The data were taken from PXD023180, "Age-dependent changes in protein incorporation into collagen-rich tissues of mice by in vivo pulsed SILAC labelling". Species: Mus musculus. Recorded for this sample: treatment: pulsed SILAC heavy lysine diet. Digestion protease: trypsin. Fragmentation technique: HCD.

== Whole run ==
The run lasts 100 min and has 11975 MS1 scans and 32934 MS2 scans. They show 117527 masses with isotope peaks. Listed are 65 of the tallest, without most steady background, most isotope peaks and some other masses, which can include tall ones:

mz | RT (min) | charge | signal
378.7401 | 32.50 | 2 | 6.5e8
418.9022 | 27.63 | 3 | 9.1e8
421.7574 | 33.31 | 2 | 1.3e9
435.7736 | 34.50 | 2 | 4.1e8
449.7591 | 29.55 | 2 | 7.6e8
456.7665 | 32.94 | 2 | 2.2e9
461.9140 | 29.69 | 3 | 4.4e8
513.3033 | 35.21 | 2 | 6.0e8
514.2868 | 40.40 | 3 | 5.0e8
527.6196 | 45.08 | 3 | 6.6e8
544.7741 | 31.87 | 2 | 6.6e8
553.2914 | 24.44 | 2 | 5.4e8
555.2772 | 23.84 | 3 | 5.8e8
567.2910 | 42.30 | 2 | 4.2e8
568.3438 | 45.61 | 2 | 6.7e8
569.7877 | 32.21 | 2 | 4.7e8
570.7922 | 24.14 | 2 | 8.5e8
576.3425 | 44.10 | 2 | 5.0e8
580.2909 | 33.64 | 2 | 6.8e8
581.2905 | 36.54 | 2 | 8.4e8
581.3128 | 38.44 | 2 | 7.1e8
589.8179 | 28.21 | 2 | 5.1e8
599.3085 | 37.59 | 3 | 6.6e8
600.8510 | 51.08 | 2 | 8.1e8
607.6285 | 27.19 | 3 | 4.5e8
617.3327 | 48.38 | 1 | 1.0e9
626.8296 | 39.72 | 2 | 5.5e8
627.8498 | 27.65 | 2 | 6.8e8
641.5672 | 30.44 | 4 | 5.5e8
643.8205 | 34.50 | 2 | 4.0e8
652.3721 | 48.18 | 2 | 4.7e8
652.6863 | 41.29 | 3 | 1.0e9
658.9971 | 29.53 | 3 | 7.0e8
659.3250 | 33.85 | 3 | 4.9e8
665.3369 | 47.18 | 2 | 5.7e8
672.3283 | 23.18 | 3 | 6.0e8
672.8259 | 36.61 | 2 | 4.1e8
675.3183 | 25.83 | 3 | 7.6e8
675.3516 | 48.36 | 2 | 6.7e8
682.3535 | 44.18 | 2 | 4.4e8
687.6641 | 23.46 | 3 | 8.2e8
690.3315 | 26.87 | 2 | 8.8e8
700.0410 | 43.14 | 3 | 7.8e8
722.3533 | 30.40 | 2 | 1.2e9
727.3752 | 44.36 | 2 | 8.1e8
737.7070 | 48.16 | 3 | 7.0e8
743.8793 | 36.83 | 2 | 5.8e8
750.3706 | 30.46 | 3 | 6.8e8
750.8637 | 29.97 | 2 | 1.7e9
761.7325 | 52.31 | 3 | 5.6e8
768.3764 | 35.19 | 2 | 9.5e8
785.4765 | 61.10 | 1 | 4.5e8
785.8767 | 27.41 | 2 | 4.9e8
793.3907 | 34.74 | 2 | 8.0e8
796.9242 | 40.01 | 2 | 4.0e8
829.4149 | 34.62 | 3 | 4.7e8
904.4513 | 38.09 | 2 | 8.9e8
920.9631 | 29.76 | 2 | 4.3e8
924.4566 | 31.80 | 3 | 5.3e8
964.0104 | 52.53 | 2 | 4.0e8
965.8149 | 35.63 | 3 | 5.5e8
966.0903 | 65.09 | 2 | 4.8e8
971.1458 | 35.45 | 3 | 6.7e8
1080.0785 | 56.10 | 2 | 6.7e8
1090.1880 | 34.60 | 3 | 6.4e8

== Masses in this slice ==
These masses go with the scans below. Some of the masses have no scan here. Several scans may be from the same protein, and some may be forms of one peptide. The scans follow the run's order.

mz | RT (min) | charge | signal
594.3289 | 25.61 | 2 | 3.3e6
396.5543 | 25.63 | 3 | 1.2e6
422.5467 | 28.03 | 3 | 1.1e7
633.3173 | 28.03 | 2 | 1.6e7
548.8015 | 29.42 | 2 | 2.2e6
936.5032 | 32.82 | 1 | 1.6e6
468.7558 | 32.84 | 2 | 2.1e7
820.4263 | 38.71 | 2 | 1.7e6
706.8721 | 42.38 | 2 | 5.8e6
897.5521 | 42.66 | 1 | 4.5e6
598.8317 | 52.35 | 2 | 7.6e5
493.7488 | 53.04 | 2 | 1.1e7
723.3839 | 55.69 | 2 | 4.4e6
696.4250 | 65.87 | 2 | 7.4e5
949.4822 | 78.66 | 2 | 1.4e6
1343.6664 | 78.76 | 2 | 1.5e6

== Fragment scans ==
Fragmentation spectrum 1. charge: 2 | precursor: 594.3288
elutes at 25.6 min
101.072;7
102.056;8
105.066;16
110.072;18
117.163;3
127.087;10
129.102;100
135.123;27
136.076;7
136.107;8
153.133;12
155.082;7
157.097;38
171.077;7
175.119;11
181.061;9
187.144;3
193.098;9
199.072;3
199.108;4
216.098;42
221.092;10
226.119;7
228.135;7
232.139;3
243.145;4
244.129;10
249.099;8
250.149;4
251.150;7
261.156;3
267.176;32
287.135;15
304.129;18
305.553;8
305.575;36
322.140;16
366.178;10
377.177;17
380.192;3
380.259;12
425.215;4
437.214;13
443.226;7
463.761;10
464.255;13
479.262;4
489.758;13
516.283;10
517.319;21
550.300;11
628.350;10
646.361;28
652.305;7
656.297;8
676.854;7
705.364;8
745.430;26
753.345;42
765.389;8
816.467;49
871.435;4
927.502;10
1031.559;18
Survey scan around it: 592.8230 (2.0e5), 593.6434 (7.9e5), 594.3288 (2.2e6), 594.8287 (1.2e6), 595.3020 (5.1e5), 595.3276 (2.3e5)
Sequence: GVSQAVEHINK[Label:13C(6)] (prob. 99%)
From: Alpha-enolase (Eno1, P17182)
Assigned peaks: [(153.133, "y1+ +K[Label:13C(6)]"), (267.176, "y2+ +N"), (380.259, "y3+ +I"), (517.319, "y4+ +H"), (646.361, "y5+ +E"), (745.430, "y6+ +V"), (816.467, "y7+ +A"), (1031.559, "y9+ +SQ"), (516.283, "y9++"), (157.097, "b2+ +GV"), (244.129, "b3+ +S"), (443.226, "b5+ +QA"), (135.123, "y1-H2O+"), (136.107, "y1-NH3+"), (250.149, "y2-NH3+"), (628.350, "y5-H2O+"), (927.502, "y8-NH3+"), (463.761, "y8-H2O++"), (464.255, "y8-NH3++"), (226.119, "b3-H2O+"), (425.215, "b5-H2O+"), (129.102, "a2+"), (216.098, "int(SQ)"), (228.135, "int(IN)"), (251.150, "int(HI)"), (287.135, "int(SQA)"), (366.178, "int(VEH)"), (380.192, "int(EHI)"), (437.214, "int(AVEH)"), (479.262, "int(VEHI)"), (101.072, "immonium Q"), (102.056, "immonium E"), (110.072, "immonium H")]

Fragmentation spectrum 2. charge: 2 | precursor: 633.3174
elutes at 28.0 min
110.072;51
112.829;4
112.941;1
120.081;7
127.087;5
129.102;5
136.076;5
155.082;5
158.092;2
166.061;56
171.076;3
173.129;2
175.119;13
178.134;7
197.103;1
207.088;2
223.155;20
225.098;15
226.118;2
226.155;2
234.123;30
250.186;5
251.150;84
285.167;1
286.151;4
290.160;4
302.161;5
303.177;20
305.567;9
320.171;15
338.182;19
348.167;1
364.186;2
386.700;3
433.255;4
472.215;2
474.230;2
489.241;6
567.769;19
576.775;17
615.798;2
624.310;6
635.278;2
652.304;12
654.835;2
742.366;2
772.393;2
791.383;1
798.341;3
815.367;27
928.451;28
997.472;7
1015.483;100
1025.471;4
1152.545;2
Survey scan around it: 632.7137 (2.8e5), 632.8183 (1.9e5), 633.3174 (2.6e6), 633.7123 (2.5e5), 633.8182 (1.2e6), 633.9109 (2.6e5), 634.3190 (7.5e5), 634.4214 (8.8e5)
Sequence: IHSIYYGEQR (prob. 99%)
From: Osteomodulin (Omd, O35103)
Assigned peaks: [(175.119, "y1+ +R"), (303.177, "y2+ +Q"), (489.241, "y4+ +GE"), (652.304, "y5+ +Y"), (815.367, "y6+ +Y"), (928.451, "y7+ +I"), (1015.483, "y8+ +S"), (1152.545, "y9+ +H"), (576.775, "y9++"), (251.150, "b2+ +IH"), (338.182, "b3+ +S"), (158.092, "y1-NH3+"), (285.167, "y2-H2O+"), (286.151, "y2-NH3+"), (472.215, "y4-NH3+"), (635.278, "y5-NH3+"), (798.341, "y6-NH3+"), (997.472, "y8-H2O+"), (567.769, "y9-H2O++"), (320.171, "b3-H2O+"), (433.255, "b4-H2O+"), (223.155, "a2+"), (624.310, "parent-H2O++"), (197.103, "int(HS-CO)"), (207.088, "int(HS-H2O)"), (225.098, "int(HS)"), (364.186, "int(SIY)"), (110.072, "immonium H"), (136.076, "immonium Y")]

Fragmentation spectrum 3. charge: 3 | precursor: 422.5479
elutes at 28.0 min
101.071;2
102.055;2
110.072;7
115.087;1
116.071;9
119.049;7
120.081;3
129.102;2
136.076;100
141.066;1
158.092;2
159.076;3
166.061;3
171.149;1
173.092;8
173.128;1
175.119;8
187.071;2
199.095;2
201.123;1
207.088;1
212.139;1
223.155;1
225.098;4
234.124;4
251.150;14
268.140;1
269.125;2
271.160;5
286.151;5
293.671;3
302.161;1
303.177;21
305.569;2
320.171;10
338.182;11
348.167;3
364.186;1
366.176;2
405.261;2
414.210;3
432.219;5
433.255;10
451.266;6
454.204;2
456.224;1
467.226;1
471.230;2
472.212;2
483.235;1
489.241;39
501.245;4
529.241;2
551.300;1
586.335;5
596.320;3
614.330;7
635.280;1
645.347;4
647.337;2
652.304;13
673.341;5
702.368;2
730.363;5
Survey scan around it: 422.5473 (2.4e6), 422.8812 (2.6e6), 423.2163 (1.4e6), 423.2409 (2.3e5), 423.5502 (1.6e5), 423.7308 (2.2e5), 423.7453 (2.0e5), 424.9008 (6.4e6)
Same neutral mass as scan 2, at another charge and at about the same time. Recurring here: that scan's b2+, b3+, y1+, y2+, y4+ and y5+.
Sequence: IHSIYYGEQR (prob. 99%)
From: Osteomodulin (Omd, O35103)
Assigned peaks: [(175.119, "y1+ +R"), (303.177, "y2+ +Q"), (432.219, "y3+ +E"), (489.241, "y4+ +G"), (652.304, "y5+ +Y"), (251.150, "b2+ +IH"), (338.182, "b3+ +S"), (451.266, "b4+ +I"), (614.330, "b5+ +Y"), (158.092, "y1-NH3+"), (286.151, "y2-NH3+"), (414.210, "y3-H2O+"), (471.230, "y4-H2O+"), (472.212, "y4-NH3+"), (635.280, "y5-NH3+"), (320.171, "b3-H2O+"), (433.255, "b4-H2O+"), (596.320, "b5-H2O+"), (223.155, "a2+"), (586.335, "a5+"), (159.076, "int(GE-CO)"), (173.128, "int(SI-CO)"), (187.071, "int(GE)"), (201.123, "int(SI)"), (207.088, "int(HS-H2O)"), (225.098, "int(HS)"), (364.186, "int(SIY)"), (501.245, "int(HSIY)"), (101.071, "immonium Q"), (102.055, "immonium E"), (110.072, "immonium H"), (136.076, "immonium Y")]

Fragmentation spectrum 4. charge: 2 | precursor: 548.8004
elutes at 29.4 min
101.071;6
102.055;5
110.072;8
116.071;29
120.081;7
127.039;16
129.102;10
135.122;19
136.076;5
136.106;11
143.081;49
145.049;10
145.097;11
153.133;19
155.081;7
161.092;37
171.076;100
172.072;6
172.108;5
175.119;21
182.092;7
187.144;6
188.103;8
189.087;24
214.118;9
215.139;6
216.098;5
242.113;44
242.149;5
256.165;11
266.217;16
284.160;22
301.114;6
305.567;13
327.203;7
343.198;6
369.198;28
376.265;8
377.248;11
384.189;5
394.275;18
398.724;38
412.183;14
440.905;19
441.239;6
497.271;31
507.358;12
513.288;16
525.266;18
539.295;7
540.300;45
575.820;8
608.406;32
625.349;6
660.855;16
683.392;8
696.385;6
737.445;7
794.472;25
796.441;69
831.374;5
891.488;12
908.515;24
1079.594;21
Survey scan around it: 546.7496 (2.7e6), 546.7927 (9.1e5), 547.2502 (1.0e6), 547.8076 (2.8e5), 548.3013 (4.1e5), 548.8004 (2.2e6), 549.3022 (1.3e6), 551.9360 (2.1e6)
Sequence: STNGETIQLK[Label:13C(6)] (prob. 99%)
From: Osteomodulin (Omd, O35103)
Assigned peaks: [(153.133, "y1+ +K[Label:13C(6)]"), (266.217, "y2+ +L"), (394.275, "y3+ +Q"), (507.358, "y4+ +I"), (608.406, "y5+ +T"), (737.445, "y6+ +E"), (794.472, "y7+ +G"), (908.515, "y8+ +N"), (189.087, "b2+ +ST"), (135.122, "y1-H2O+"), (136.106, "y1-NH3+"), (376.265, "y3-H2O+"), (377.248, "y3-NH3+"), (891.488, "y8-NH3+"), (171.076, "b2-H2O+"), (161.092, "a2+"), (301.114, "int(NGE)"), (343.198, "int(TIQ)"), (101.071, "immonium Q"), (102.055, "immonium E")]

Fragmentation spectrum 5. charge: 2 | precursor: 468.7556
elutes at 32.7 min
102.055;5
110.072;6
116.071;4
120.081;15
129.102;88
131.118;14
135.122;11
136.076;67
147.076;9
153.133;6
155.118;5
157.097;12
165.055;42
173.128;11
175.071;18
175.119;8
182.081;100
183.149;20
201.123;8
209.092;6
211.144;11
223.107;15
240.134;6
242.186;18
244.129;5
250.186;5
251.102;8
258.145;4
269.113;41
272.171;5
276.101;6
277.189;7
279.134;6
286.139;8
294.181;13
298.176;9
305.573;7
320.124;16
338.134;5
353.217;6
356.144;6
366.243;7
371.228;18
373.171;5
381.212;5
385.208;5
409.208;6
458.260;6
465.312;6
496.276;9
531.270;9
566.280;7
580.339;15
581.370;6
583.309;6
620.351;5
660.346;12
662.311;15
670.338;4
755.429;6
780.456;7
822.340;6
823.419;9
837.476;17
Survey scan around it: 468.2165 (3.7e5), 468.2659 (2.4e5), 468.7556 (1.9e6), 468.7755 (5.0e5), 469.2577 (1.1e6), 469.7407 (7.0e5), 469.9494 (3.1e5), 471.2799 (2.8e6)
Sequence: LKEPISSY (prob. 99%)
From: Osteomodulin (Omd, O35103)
Assigned peaks: [(182.081, "y1+ +Y"), (269.113, "y2+ +S"), (356.144, "y3+ +S"), (566.280, "y5+ +PI"), (823.419, "y7+ +KE"), (242.186, "b2+ +LK"), (371.228, "b3+ +E"), (581.370, "b5+ +PI"), (755.429, "b7+ +SS"), (251.102, "y2-H2O+"), (338.134, "y3-H2O+"), (353.217, "b3-H2O+"), (298.176, "int(PIS)"), (385.208, "int(PISS)"), (102.055, "immonium E"), (136.076, "immonium Y")]

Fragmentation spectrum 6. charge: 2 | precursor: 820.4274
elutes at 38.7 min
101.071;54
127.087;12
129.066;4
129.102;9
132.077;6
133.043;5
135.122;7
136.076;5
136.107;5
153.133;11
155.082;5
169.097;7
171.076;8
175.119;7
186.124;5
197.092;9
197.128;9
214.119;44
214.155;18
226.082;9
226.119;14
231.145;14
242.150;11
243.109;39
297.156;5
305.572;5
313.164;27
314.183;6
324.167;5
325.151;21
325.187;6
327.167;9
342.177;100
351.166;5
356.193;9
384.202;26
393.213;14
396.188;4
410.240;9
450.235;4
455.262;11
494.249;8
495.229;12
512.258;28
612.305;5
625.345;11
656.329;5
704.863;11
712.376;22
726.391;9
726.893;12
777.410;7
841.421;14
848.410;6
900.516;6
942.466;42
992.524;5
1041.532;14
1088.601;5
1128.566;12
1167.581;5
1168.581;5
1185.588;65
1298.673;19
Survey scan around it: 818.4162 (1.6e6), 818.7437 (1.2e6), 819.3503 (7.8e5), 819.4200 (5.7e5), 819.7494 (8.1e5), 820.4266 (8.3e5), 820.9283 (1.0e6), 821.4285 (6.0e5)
Sequence: VNQIGSVTESLQAC[Carbamidomethyl]K[Label:13C(6)] (prob. 50%); or VNQIGSVTESIQAC[Carbamidomethyl]K[Label:13C(6)] (prob. 50%)
I/L variants: identical fragment masses.
From: Alpha-enolase (Eno1, P17182) (or a close relative)
Assigned peaks (first sequence): [(153.133, "y1+ +K[Label:13C(6)]"), (313.164, "y2+ +C[Carbamidomethyl]"), (384.202, "y3+ +A"), (512.258, "y4+ +Q"), (625.345, "y5+ +L"), (712.376, "y6+ +S"), (841.421, "y7+ +E"), (942.466, "y8+ +T"), (1041.532, "y9+ +V"), (1128.566, "y10+ +S"), (1185.588, "y11+ +G"), (1298.673, "y12+ +I"), (214.119, "b2+ +VN"), (342.177, "b3+ +Q"), (455.262, "b4+ +I"), (135.122, "y1-H2O+"), (136.107, "y1-NH3+"), (494.249, "y4-H2O+"), (495.229, "y4-NH3+"), (1167.581, "y11-H2O+"), (704.863, "y13-H2O++"), (197.092, "b2-NH3+"), (324.167, "b3-H2O+"), (325.151, "b3-NH3+"), (186.124, "a2+"), (314.183, "a3+"), (214.155, "int(QI-CO)"), (242.150, "int(QI)"), (243.109, "int(NQ)"), (356.193, "int(NQI)"), (101.071, "immonium Q"), (133.043, "immonium C(cam)"), (1168.581, "y11-H2O+ M+1")]

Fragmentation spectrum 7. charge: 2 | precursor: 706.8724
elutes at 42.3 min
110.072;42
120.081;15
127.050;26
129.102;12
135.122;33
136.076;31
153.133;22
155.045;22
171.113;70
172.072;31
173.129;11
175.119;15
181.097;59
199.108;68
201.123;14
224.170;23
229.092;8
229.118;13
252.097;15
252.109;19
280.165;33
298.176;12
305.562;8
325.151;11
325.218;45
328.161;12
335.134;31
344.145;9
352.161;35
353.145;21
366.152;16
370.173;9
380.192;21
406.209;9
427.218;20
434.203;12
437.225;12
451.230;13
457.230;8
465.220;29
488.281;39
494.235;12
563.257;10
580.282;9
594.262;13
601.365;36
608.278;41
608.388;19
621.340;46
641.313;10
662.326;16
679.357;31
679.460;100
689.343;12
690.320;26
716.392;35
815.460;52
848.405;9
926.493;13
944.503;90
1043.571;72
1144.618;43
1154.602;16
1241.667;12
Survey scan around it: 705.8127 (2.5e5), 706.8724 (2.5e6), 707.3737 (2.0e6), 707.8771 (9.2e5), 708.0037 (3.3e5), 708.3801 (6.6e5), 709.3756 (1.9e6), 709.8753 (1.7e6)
Sequence: GNPTVEVDLYTAK[Label:13C(6)] (prob. 99%)
From: Alpha-enolase (Eno1, P17182) (or a close relative)
Assigned peaks: [(153.133, "y1+ +K[Label:13C(6)]"), (224.170, "y2+ +A"), (325.218, "y3+ +T"), (488.281, "y4+ +Y"), (601.365, "y5+ +L"), (716.392, "y6+ +D"), (815.460, "y7+ +V"), (944.503, "y8+ +E"), (1043.571, "y9+ +V"), (1144.618, "y10+ +T"), (1241.667, "y11+ +P"), (621.340, "y11++"), (172.072, "b2+ +GN"), (370.173, "b4+ +PT"), (135.122, "y1-H2O+"), (926.493, "y8-H2O+"), (155.045, "b2-NH3+"), (252.097, "b3-NH3+"), (352.161, "b4-H2O+"), (353.145, "b4-NH3+"), (451.230, "b5-H2O+"), (171.113, "int(PT-CO)"), (173.129, "int(TV-CO)"), (181.097, "int(PT-H2O)"), (199.108, "int(PT)"), (201.123, "int(TV)"), (229.118, "int(VE)"), (280.165, "int(PTV-H2O)"), (298.176, "int(PTV)"), (344.145, "int(EVD)"), (427.218, "int(PTVE)"), (457.230, "int(EVDL)"), (641.313, "int(PTVEVD)"), (136.076, "immonium Y")]

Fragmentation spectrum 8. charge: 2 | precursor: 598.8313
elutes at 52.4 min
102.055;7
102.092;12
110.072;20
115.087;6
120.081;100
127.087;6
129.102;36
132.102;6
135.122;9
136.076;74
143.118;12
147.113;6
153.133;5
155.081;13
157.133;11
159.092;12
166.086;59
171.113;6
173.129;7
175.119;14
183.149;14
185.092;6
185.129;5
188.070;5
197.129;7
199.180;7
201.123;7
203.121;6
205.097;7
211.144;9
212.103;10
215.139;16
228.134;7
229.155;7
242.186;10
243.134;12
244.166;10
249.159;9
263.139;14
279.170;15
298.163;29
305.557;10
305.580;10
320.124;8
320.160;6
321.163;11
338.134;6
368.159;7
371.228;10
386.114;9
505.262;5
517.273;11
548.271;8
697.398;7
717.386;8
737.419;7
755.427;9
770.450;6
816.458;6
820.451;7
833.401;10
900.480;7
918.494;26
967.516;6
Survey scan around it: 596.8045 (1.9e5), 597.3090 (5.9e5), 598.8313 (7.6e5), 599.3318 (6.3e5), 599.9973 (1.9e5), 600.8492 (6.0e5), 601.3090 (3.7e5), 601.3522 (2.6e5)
Relative to scan 5, the neutral mass is about 260.15 Da heavier. Shared peaks include that scan's b2+, b3+ and b7+.
Sequence: LKEPISSYIF (prob. 99%)
From: Osteomodulin (Omd, O35103)
Assigned peaks: [(166.086, "y1+ +F"), (279.170, "y2+ +I"), (242.186, "b2+ +LK"), (371.228, "b3+ +E"), (755.427, "b7+"), (918.494, "b8+ +Y"), (737.419, "b7-H2O+"), (900.480, "b8-H2O+"), (320.124, "int(SSY-H2O)"), (338.134, "int(SSY)"), (548.271, "int(PISSY)"), (102.055, "immonium E"), (120.081, "immonium F"), (136.076, "immonium Y")]

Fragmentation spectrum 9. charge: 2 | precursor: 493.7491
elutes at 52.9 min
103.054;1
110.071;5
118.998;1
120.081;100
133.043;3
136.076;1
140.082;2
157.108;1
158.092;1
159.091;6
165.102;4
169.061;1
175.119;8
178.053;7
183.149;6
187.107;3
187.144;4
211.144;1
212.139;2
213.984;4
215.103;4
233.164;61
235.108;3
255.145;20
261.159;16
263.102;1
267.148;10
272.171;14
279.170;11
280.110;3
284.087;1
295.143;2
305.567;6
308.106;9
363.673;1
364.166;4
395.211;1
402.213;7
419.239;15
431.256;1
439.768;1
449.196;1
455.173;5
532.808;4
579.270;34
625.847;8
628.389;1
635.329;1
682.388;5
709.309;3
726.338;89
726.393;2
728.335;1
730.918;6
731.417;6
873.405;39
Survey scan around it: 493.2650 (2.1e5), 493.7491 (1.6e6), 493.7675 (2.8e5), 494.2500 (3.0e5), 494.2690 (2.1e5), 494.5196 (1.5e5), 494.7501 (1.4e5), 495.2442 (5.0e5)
Sequence: IFFC[Carbamidomethyl]FPR (prob. 99%)
From: Osteomodulin (Omd, O35103)
Assigned peaks: [(175.119, "y1+ +R"), (272.171, "y2+ +P"), (419.239, "y3+ +F"), (579.270, "y4+ +C[Carbamidomethyl]"), (726.338, "y5+ +F"), (363.673, "y5++"), (873.405, "y6+ +F"), (261.159, "b2+ +IF"), (157.108, "y1-H2O+"), (158.092, "y1-NH3+"), (255.145, "y2-NH3+"), (402.213, "y3-NH3+"), (709.309, "y5-NH3+"), (233.164, "a2+"), (267.148, "int(FF-CO)"), (280.110, "int(FC[Carbamidomethyl]-CO)"), (295.143, "int(FF)"), (308.106, "int(FC[Carbamidomethyl])"), (455.173, "int(FFC[Carbamidomethyl])"), (120.081, "immonium F"), (133.043, "immonium C(cam)")]

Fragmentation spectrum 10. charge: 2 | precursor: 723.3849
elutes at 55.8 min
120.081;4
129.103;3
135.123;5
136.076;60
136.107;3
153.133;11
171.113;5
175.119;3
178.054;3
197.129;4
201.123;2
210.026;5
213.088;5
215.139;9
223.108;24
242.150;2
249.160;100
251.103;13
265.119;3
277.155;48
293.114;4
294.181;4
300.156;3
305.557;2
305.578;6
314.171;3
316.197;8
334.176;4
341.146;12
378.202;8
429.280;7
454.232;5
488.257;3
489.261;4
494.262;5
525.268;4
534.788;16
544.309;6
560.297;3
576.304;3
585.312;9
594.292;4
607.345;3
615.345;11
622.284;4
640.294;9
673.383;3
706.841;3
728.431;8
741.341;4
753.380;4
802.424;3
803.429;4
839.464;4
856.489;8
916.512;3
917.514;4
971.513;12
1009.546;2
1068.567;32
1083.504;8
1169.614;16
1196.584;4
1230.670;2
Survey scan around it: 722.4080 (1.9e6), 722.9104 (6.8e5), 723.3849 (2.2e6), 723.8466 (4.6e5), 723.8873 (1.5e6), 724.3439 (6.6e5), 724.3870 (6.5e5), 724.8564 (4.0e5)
Sequence: YITPDQLADLYK[Label:13C(6)] (prob. 99%)
From: Alpha-enolase (Eno1, P17182)
Assigned peaks: [(153.133, "y1+ +K[Label:13C(6)]"), (316.197, "y2+ +Y"), (429.280, "y3+ +L"), (544.309, "y4+ +D"), (615.345, "y5+ +A"), (728.431, "y6+ +L"), (856.489, "y7+ +Q"), (971.513, "y8+ +D"), (1068.567, "y9+ +P"), (534.788, "y9++"), (1169.614, "y10+ +T"), (585.312, "y10++"), (277.155, "b2+ +YI"), (378.202, "b3+ +T"), (135.123, "y1-H2O+"), (136.107, "y1-NH3+"), (839.464, "y7-NH3+"), (576.304, "y10-H2O++"), (249.160, "a2+"), (197.129, "int(IT-H2O)"), (213.088, "int(PD)"), (215.139, "int(IT)"), (242.150, "int(QL)"), (300.156, "int(LAD)"), (341.146, "int(PDQ)"), (454.232, "int(PDQL)"), (525.268, "int(PDQLA)"), (640.294, "int(PDQLAD)"), (136.076, "immonium Y")]

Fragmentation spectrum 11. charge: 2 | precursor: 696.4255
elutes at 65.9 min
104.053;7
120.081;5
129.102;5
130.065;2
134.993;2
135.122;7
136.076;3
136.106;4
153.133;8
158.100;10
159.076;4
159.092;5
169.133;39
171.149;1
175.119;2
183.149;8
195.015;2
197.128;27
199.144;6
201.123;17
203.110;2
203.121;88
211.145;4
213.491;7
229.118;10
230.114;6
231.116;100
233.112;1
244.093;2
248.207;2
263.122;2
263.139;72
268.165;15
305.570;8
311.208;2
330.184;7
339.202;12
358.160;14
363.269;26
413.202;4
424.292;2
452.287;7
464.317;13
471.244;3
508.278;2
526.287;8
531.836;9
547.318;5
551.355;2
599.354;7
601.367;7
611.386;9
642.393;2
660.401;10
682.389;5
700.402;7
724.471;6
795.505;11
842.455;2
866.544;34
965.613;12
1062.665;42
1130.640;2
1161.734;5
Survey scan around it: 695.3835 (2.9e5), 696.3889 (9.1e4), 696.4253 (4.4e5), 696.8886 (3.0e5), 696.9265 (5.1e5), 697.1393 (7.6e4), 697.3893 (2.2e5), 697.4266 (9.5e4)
Sequence: MVVPVAALFTPLK[Label:13C(6)] (prob. 99%)
From: Protein transport protein Sec23A (Sec23a, Q01405)
Assigned peaks: [(153.133, "y1+ +K[Label:13C(6)]"), (363.269, "y3+ +PL"), (464.317, "y4+ +T"), (611.386, "y5+ +F"), (724.471, "y6+ +L"), (795.505, "y7+ +A"), (866.544, "y8+ +A"), (965.613, "y9+ +V"), (1062.665, "y10+ +P"), (531.836, "y10++"), (1161.734, "y11+ +V"), (231.116, "b2+ +MV"), (330.184, "b3+ +V"), (135.122, "y1-H2O+"), (136.106, "y1-NH3+"), (248.207, "y2-H2O+"), (203.121, "a2+"), (169.133, "int(VP-CO)"), (171.149, "int(VV-CO)"), (183.149, "int(PL-CO)"), (197.128, "int(VP)"), (199.144, "int(VV)"), (211.145, "int(PL)"), (268.165, "int(PVA)"), (339.202, "int(PVAA)"), (452.287, "int(PVAAL)"), (599.354, "int(PVAALF)"), (104.053, "immonium M"), (120.081, "immonium F")]

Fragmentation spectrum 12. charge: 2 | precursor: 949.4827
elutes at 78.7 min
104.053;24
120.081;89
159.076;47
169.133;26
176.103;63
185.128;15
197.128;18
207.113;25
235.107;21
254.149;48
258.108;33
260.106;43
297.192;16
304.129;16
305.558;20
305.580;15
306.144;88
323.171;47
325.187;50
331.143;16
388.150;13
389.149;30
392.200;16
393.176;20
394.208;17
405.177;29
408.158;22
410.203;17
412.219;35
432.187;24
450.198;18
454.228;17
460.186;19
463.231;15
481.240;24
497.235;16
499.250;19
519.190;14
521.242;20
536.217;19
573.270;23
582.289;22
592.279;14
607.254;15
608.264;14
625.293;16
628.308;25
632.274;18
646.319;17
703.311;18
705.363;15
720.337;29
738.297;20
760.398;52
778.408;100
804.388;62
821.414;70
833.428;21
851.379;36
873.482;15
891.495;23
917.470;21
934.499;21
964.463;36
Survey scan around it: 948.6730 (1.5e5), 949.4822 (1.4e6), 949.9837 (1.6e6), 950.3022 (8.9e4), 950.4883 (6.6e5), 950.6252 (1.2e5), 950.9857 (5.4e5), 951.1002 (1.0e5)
Sequence: LAMQEFMILPVGASSFR[Deamidated] (prob. 90%)
From: Alpha-enolase (Eno1, P17182)
Assigned peaks: [(176.103, "y1+ +R[Deamidated]"), (323.171, "y2+ +F"), (410.203, "y3+ +S"), (497.235, "y4+ +S"), (625.293, "y6+ +GA"), (821.414, "y8+ +PV"), (934.499, "y9+ +L"), (185.128, "b2+ +LA"), (573.270, "b5+ +MQE"), (720.337, "b6+ +F"), (851.379, "b7+ +M"), (964.463, "b8+ +I"), (159.076, "y1-NH3+"), (306.144, "y2-NH3+"), (393.176, "y3-NH3+"), (608.264, "y6-NH3+"), (804.388, "y8-NH3+"), (917.470, "y9-NH3+"), (703.311, "b6-NH3+"), (169.133, "int(PV-CO)"), (197.128, "int(PV)"), (207.113, "int(SF-CO)"), (235.107, "int(SF)"), (254.149, "int(PVG)"), (258.108, "int(QE)"), (260.106, "int(MQ)"), (325.187, "int(PVGA)"), (331.143, "int(AMQ)"), (389.149, "int(MQE)"), (392.200, "int(FMI)"), (405.177, "int(QEF)"), (408.158, "int(EFM)"), (412.219, "int(PVGAS)"), (460.186, "int(AMQE)"), (499.250, "int(PVGASS)"), (521.242, "int(EFMI)"), (536.217, "int(MQEF)"), (104.053, "immonium M"), (120.081, "immonium F")]

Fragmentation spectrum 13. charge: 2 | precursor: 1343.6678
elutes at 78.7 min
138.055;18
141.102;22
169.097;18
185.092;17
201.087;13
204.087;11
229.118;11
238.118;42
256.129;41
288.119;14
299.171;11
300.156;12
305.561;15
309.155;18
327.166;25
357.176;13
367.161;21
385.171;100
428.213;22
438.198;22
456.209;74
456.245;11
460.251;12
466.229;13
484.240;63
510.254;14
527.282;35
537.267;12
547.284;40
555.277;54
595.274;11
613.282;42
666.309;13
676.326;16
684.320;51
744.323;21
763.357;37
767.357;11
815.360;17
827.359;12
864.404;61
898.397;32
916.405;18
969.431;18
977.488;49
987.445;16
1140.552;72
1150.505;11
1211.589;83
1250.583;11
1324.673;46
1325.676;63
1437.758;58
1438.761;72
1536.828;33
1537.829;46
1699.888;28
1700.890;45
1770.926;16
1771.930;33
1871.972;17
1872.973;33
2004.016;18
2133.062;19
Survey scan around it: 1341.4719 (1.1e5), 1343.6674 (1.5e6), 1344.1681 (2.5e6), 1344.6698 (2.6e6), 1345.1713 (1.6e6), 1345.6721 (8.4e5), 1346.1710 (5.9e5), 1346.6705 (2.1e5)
Sequence: APSAEVEMTAYVLLAYLTSESSRPT (prob. 99%)
From: Pregnancy zone protein (Pzp, Q61838)
Assigned peaks: [(460.251, "y4+"), (547.284, "y5+ +S"), (676.326, "y6+ +E"), (763.357, "y7+ +S"), (864.404, "y8+ +T"), (977.488, "y9+ +L"), (1140.552, "y10+ +Y"), (1211.589, "y11+ +A"), (1324.673, "y12+ +L"), (1437.758, "y13+ +L"), (1536.828, "y14+ +V"), (1699.888, "y15+ +Y"), (1770.926, "y16+ +A"), (1871.972, "y17+ +T"), (169.097, "b2+ +AP"), (256.129, "b3+ +S"), (327.166, "b4+ +A"), (456.209, "b5+ +E"), (555.277, "b6+ +V"), (684.320, "b7+ +E"), (815.360, "b8+ +M"), (916.405, "b9+ +T"), (987.445, "b10+ +A"), (1150.505, "b11+ +Y"), (238.118, "b3-H2O+"), (309.155, "b4-H2O+"), (438.198, "b5-H2O+"), (537.267, "b6-H2O+"), (666.309, "b7-H2O+"), (898.397, "b9-H2O+"), (969.431, "b10-H2O+"), (141.102, "a2+"), (299.171, "a4+"), (428.213, "a5+"), (527.282, "a6+"), (185.092, "int(PS)"), (201.087, "int(AE)"), (229.118, "int(EV)"), (288.119, "int(SAE)"), (300.156, "int(AEV)"), (385.171, "int(PSAE)"), (484.240, "int(PSAEV)"), (613.282, "int(PSAEVE)"), (1325.676, "y12+ M+1"), (1438.761, "y13+ M+1"), (1537.829, "y14+ M+1"), (1700.890, "y15+ M+1"), (1771.930, "y16+ M+1"), (1872.973, "y17+ M+1")]

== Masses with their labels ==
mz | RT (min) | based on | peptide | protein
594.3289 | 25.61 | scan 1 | GVSQAVEHINK[Label:13C(6)] | Eno1
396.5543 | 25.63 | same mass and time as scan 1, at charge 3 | GVSQAVEHINK[Label:13C(6)] | Eno1
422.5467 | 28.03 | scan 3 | IHSIYYGEQR | Omd
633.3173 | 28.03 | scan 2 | IHSIYYGEQR | Omd
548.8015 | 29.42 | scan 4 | STNGETIQLK[Label:13C(6)] | Omd
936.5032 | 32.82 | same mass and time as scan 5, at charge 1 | LKEPISSY | Omd
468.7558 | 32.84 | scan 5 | LKEPISSY | Omd
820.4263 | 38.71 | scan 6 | VNQIGSVTESLQAC[Carbamidomethyl]K[Label:13C(6)] (I or L uncertain) | Eno1 (or a close relative)
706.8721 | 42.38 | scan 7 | GNPTVEVDLYTAK[Label:13C(6)] | Eno1 (or a close relative)
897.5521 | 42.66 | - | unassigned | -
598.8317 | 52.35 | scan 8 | LKEPISSYIF | Omd
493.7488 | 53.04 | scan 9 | IFFC[Carbamidomethyl]FPR | Omd
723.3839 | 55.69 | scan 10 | YITPDQLADLYK[Label:13C(6)] | Eno1
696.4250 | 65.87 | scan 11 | MVVPVAALFTPLK[Label:13C(6)] | Sec23a
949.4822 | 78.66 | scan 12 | LAMQEFMILPVGASSFR[Deamidated] | Eno1
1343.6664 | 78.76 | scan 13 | APSAEVEMTAYVLLAYLTSESSRPT | Pzp

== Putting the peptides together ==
- Scans 1, 6, 7, 10 and 12: 5 peptides of Alpha-enolase (Eno1, P17182). These scans cover residues 16-28, 61-71, 163-179, 270-281 and 344-358 of its 434 residues. 2 of the peptides could also come from a close relative.
- Scans 2, 3, 4, 5, 8 and 9: 5 peptides of Osteomodulin (Omd, O35103). These scans cover residues 342-376 of its 423 residues.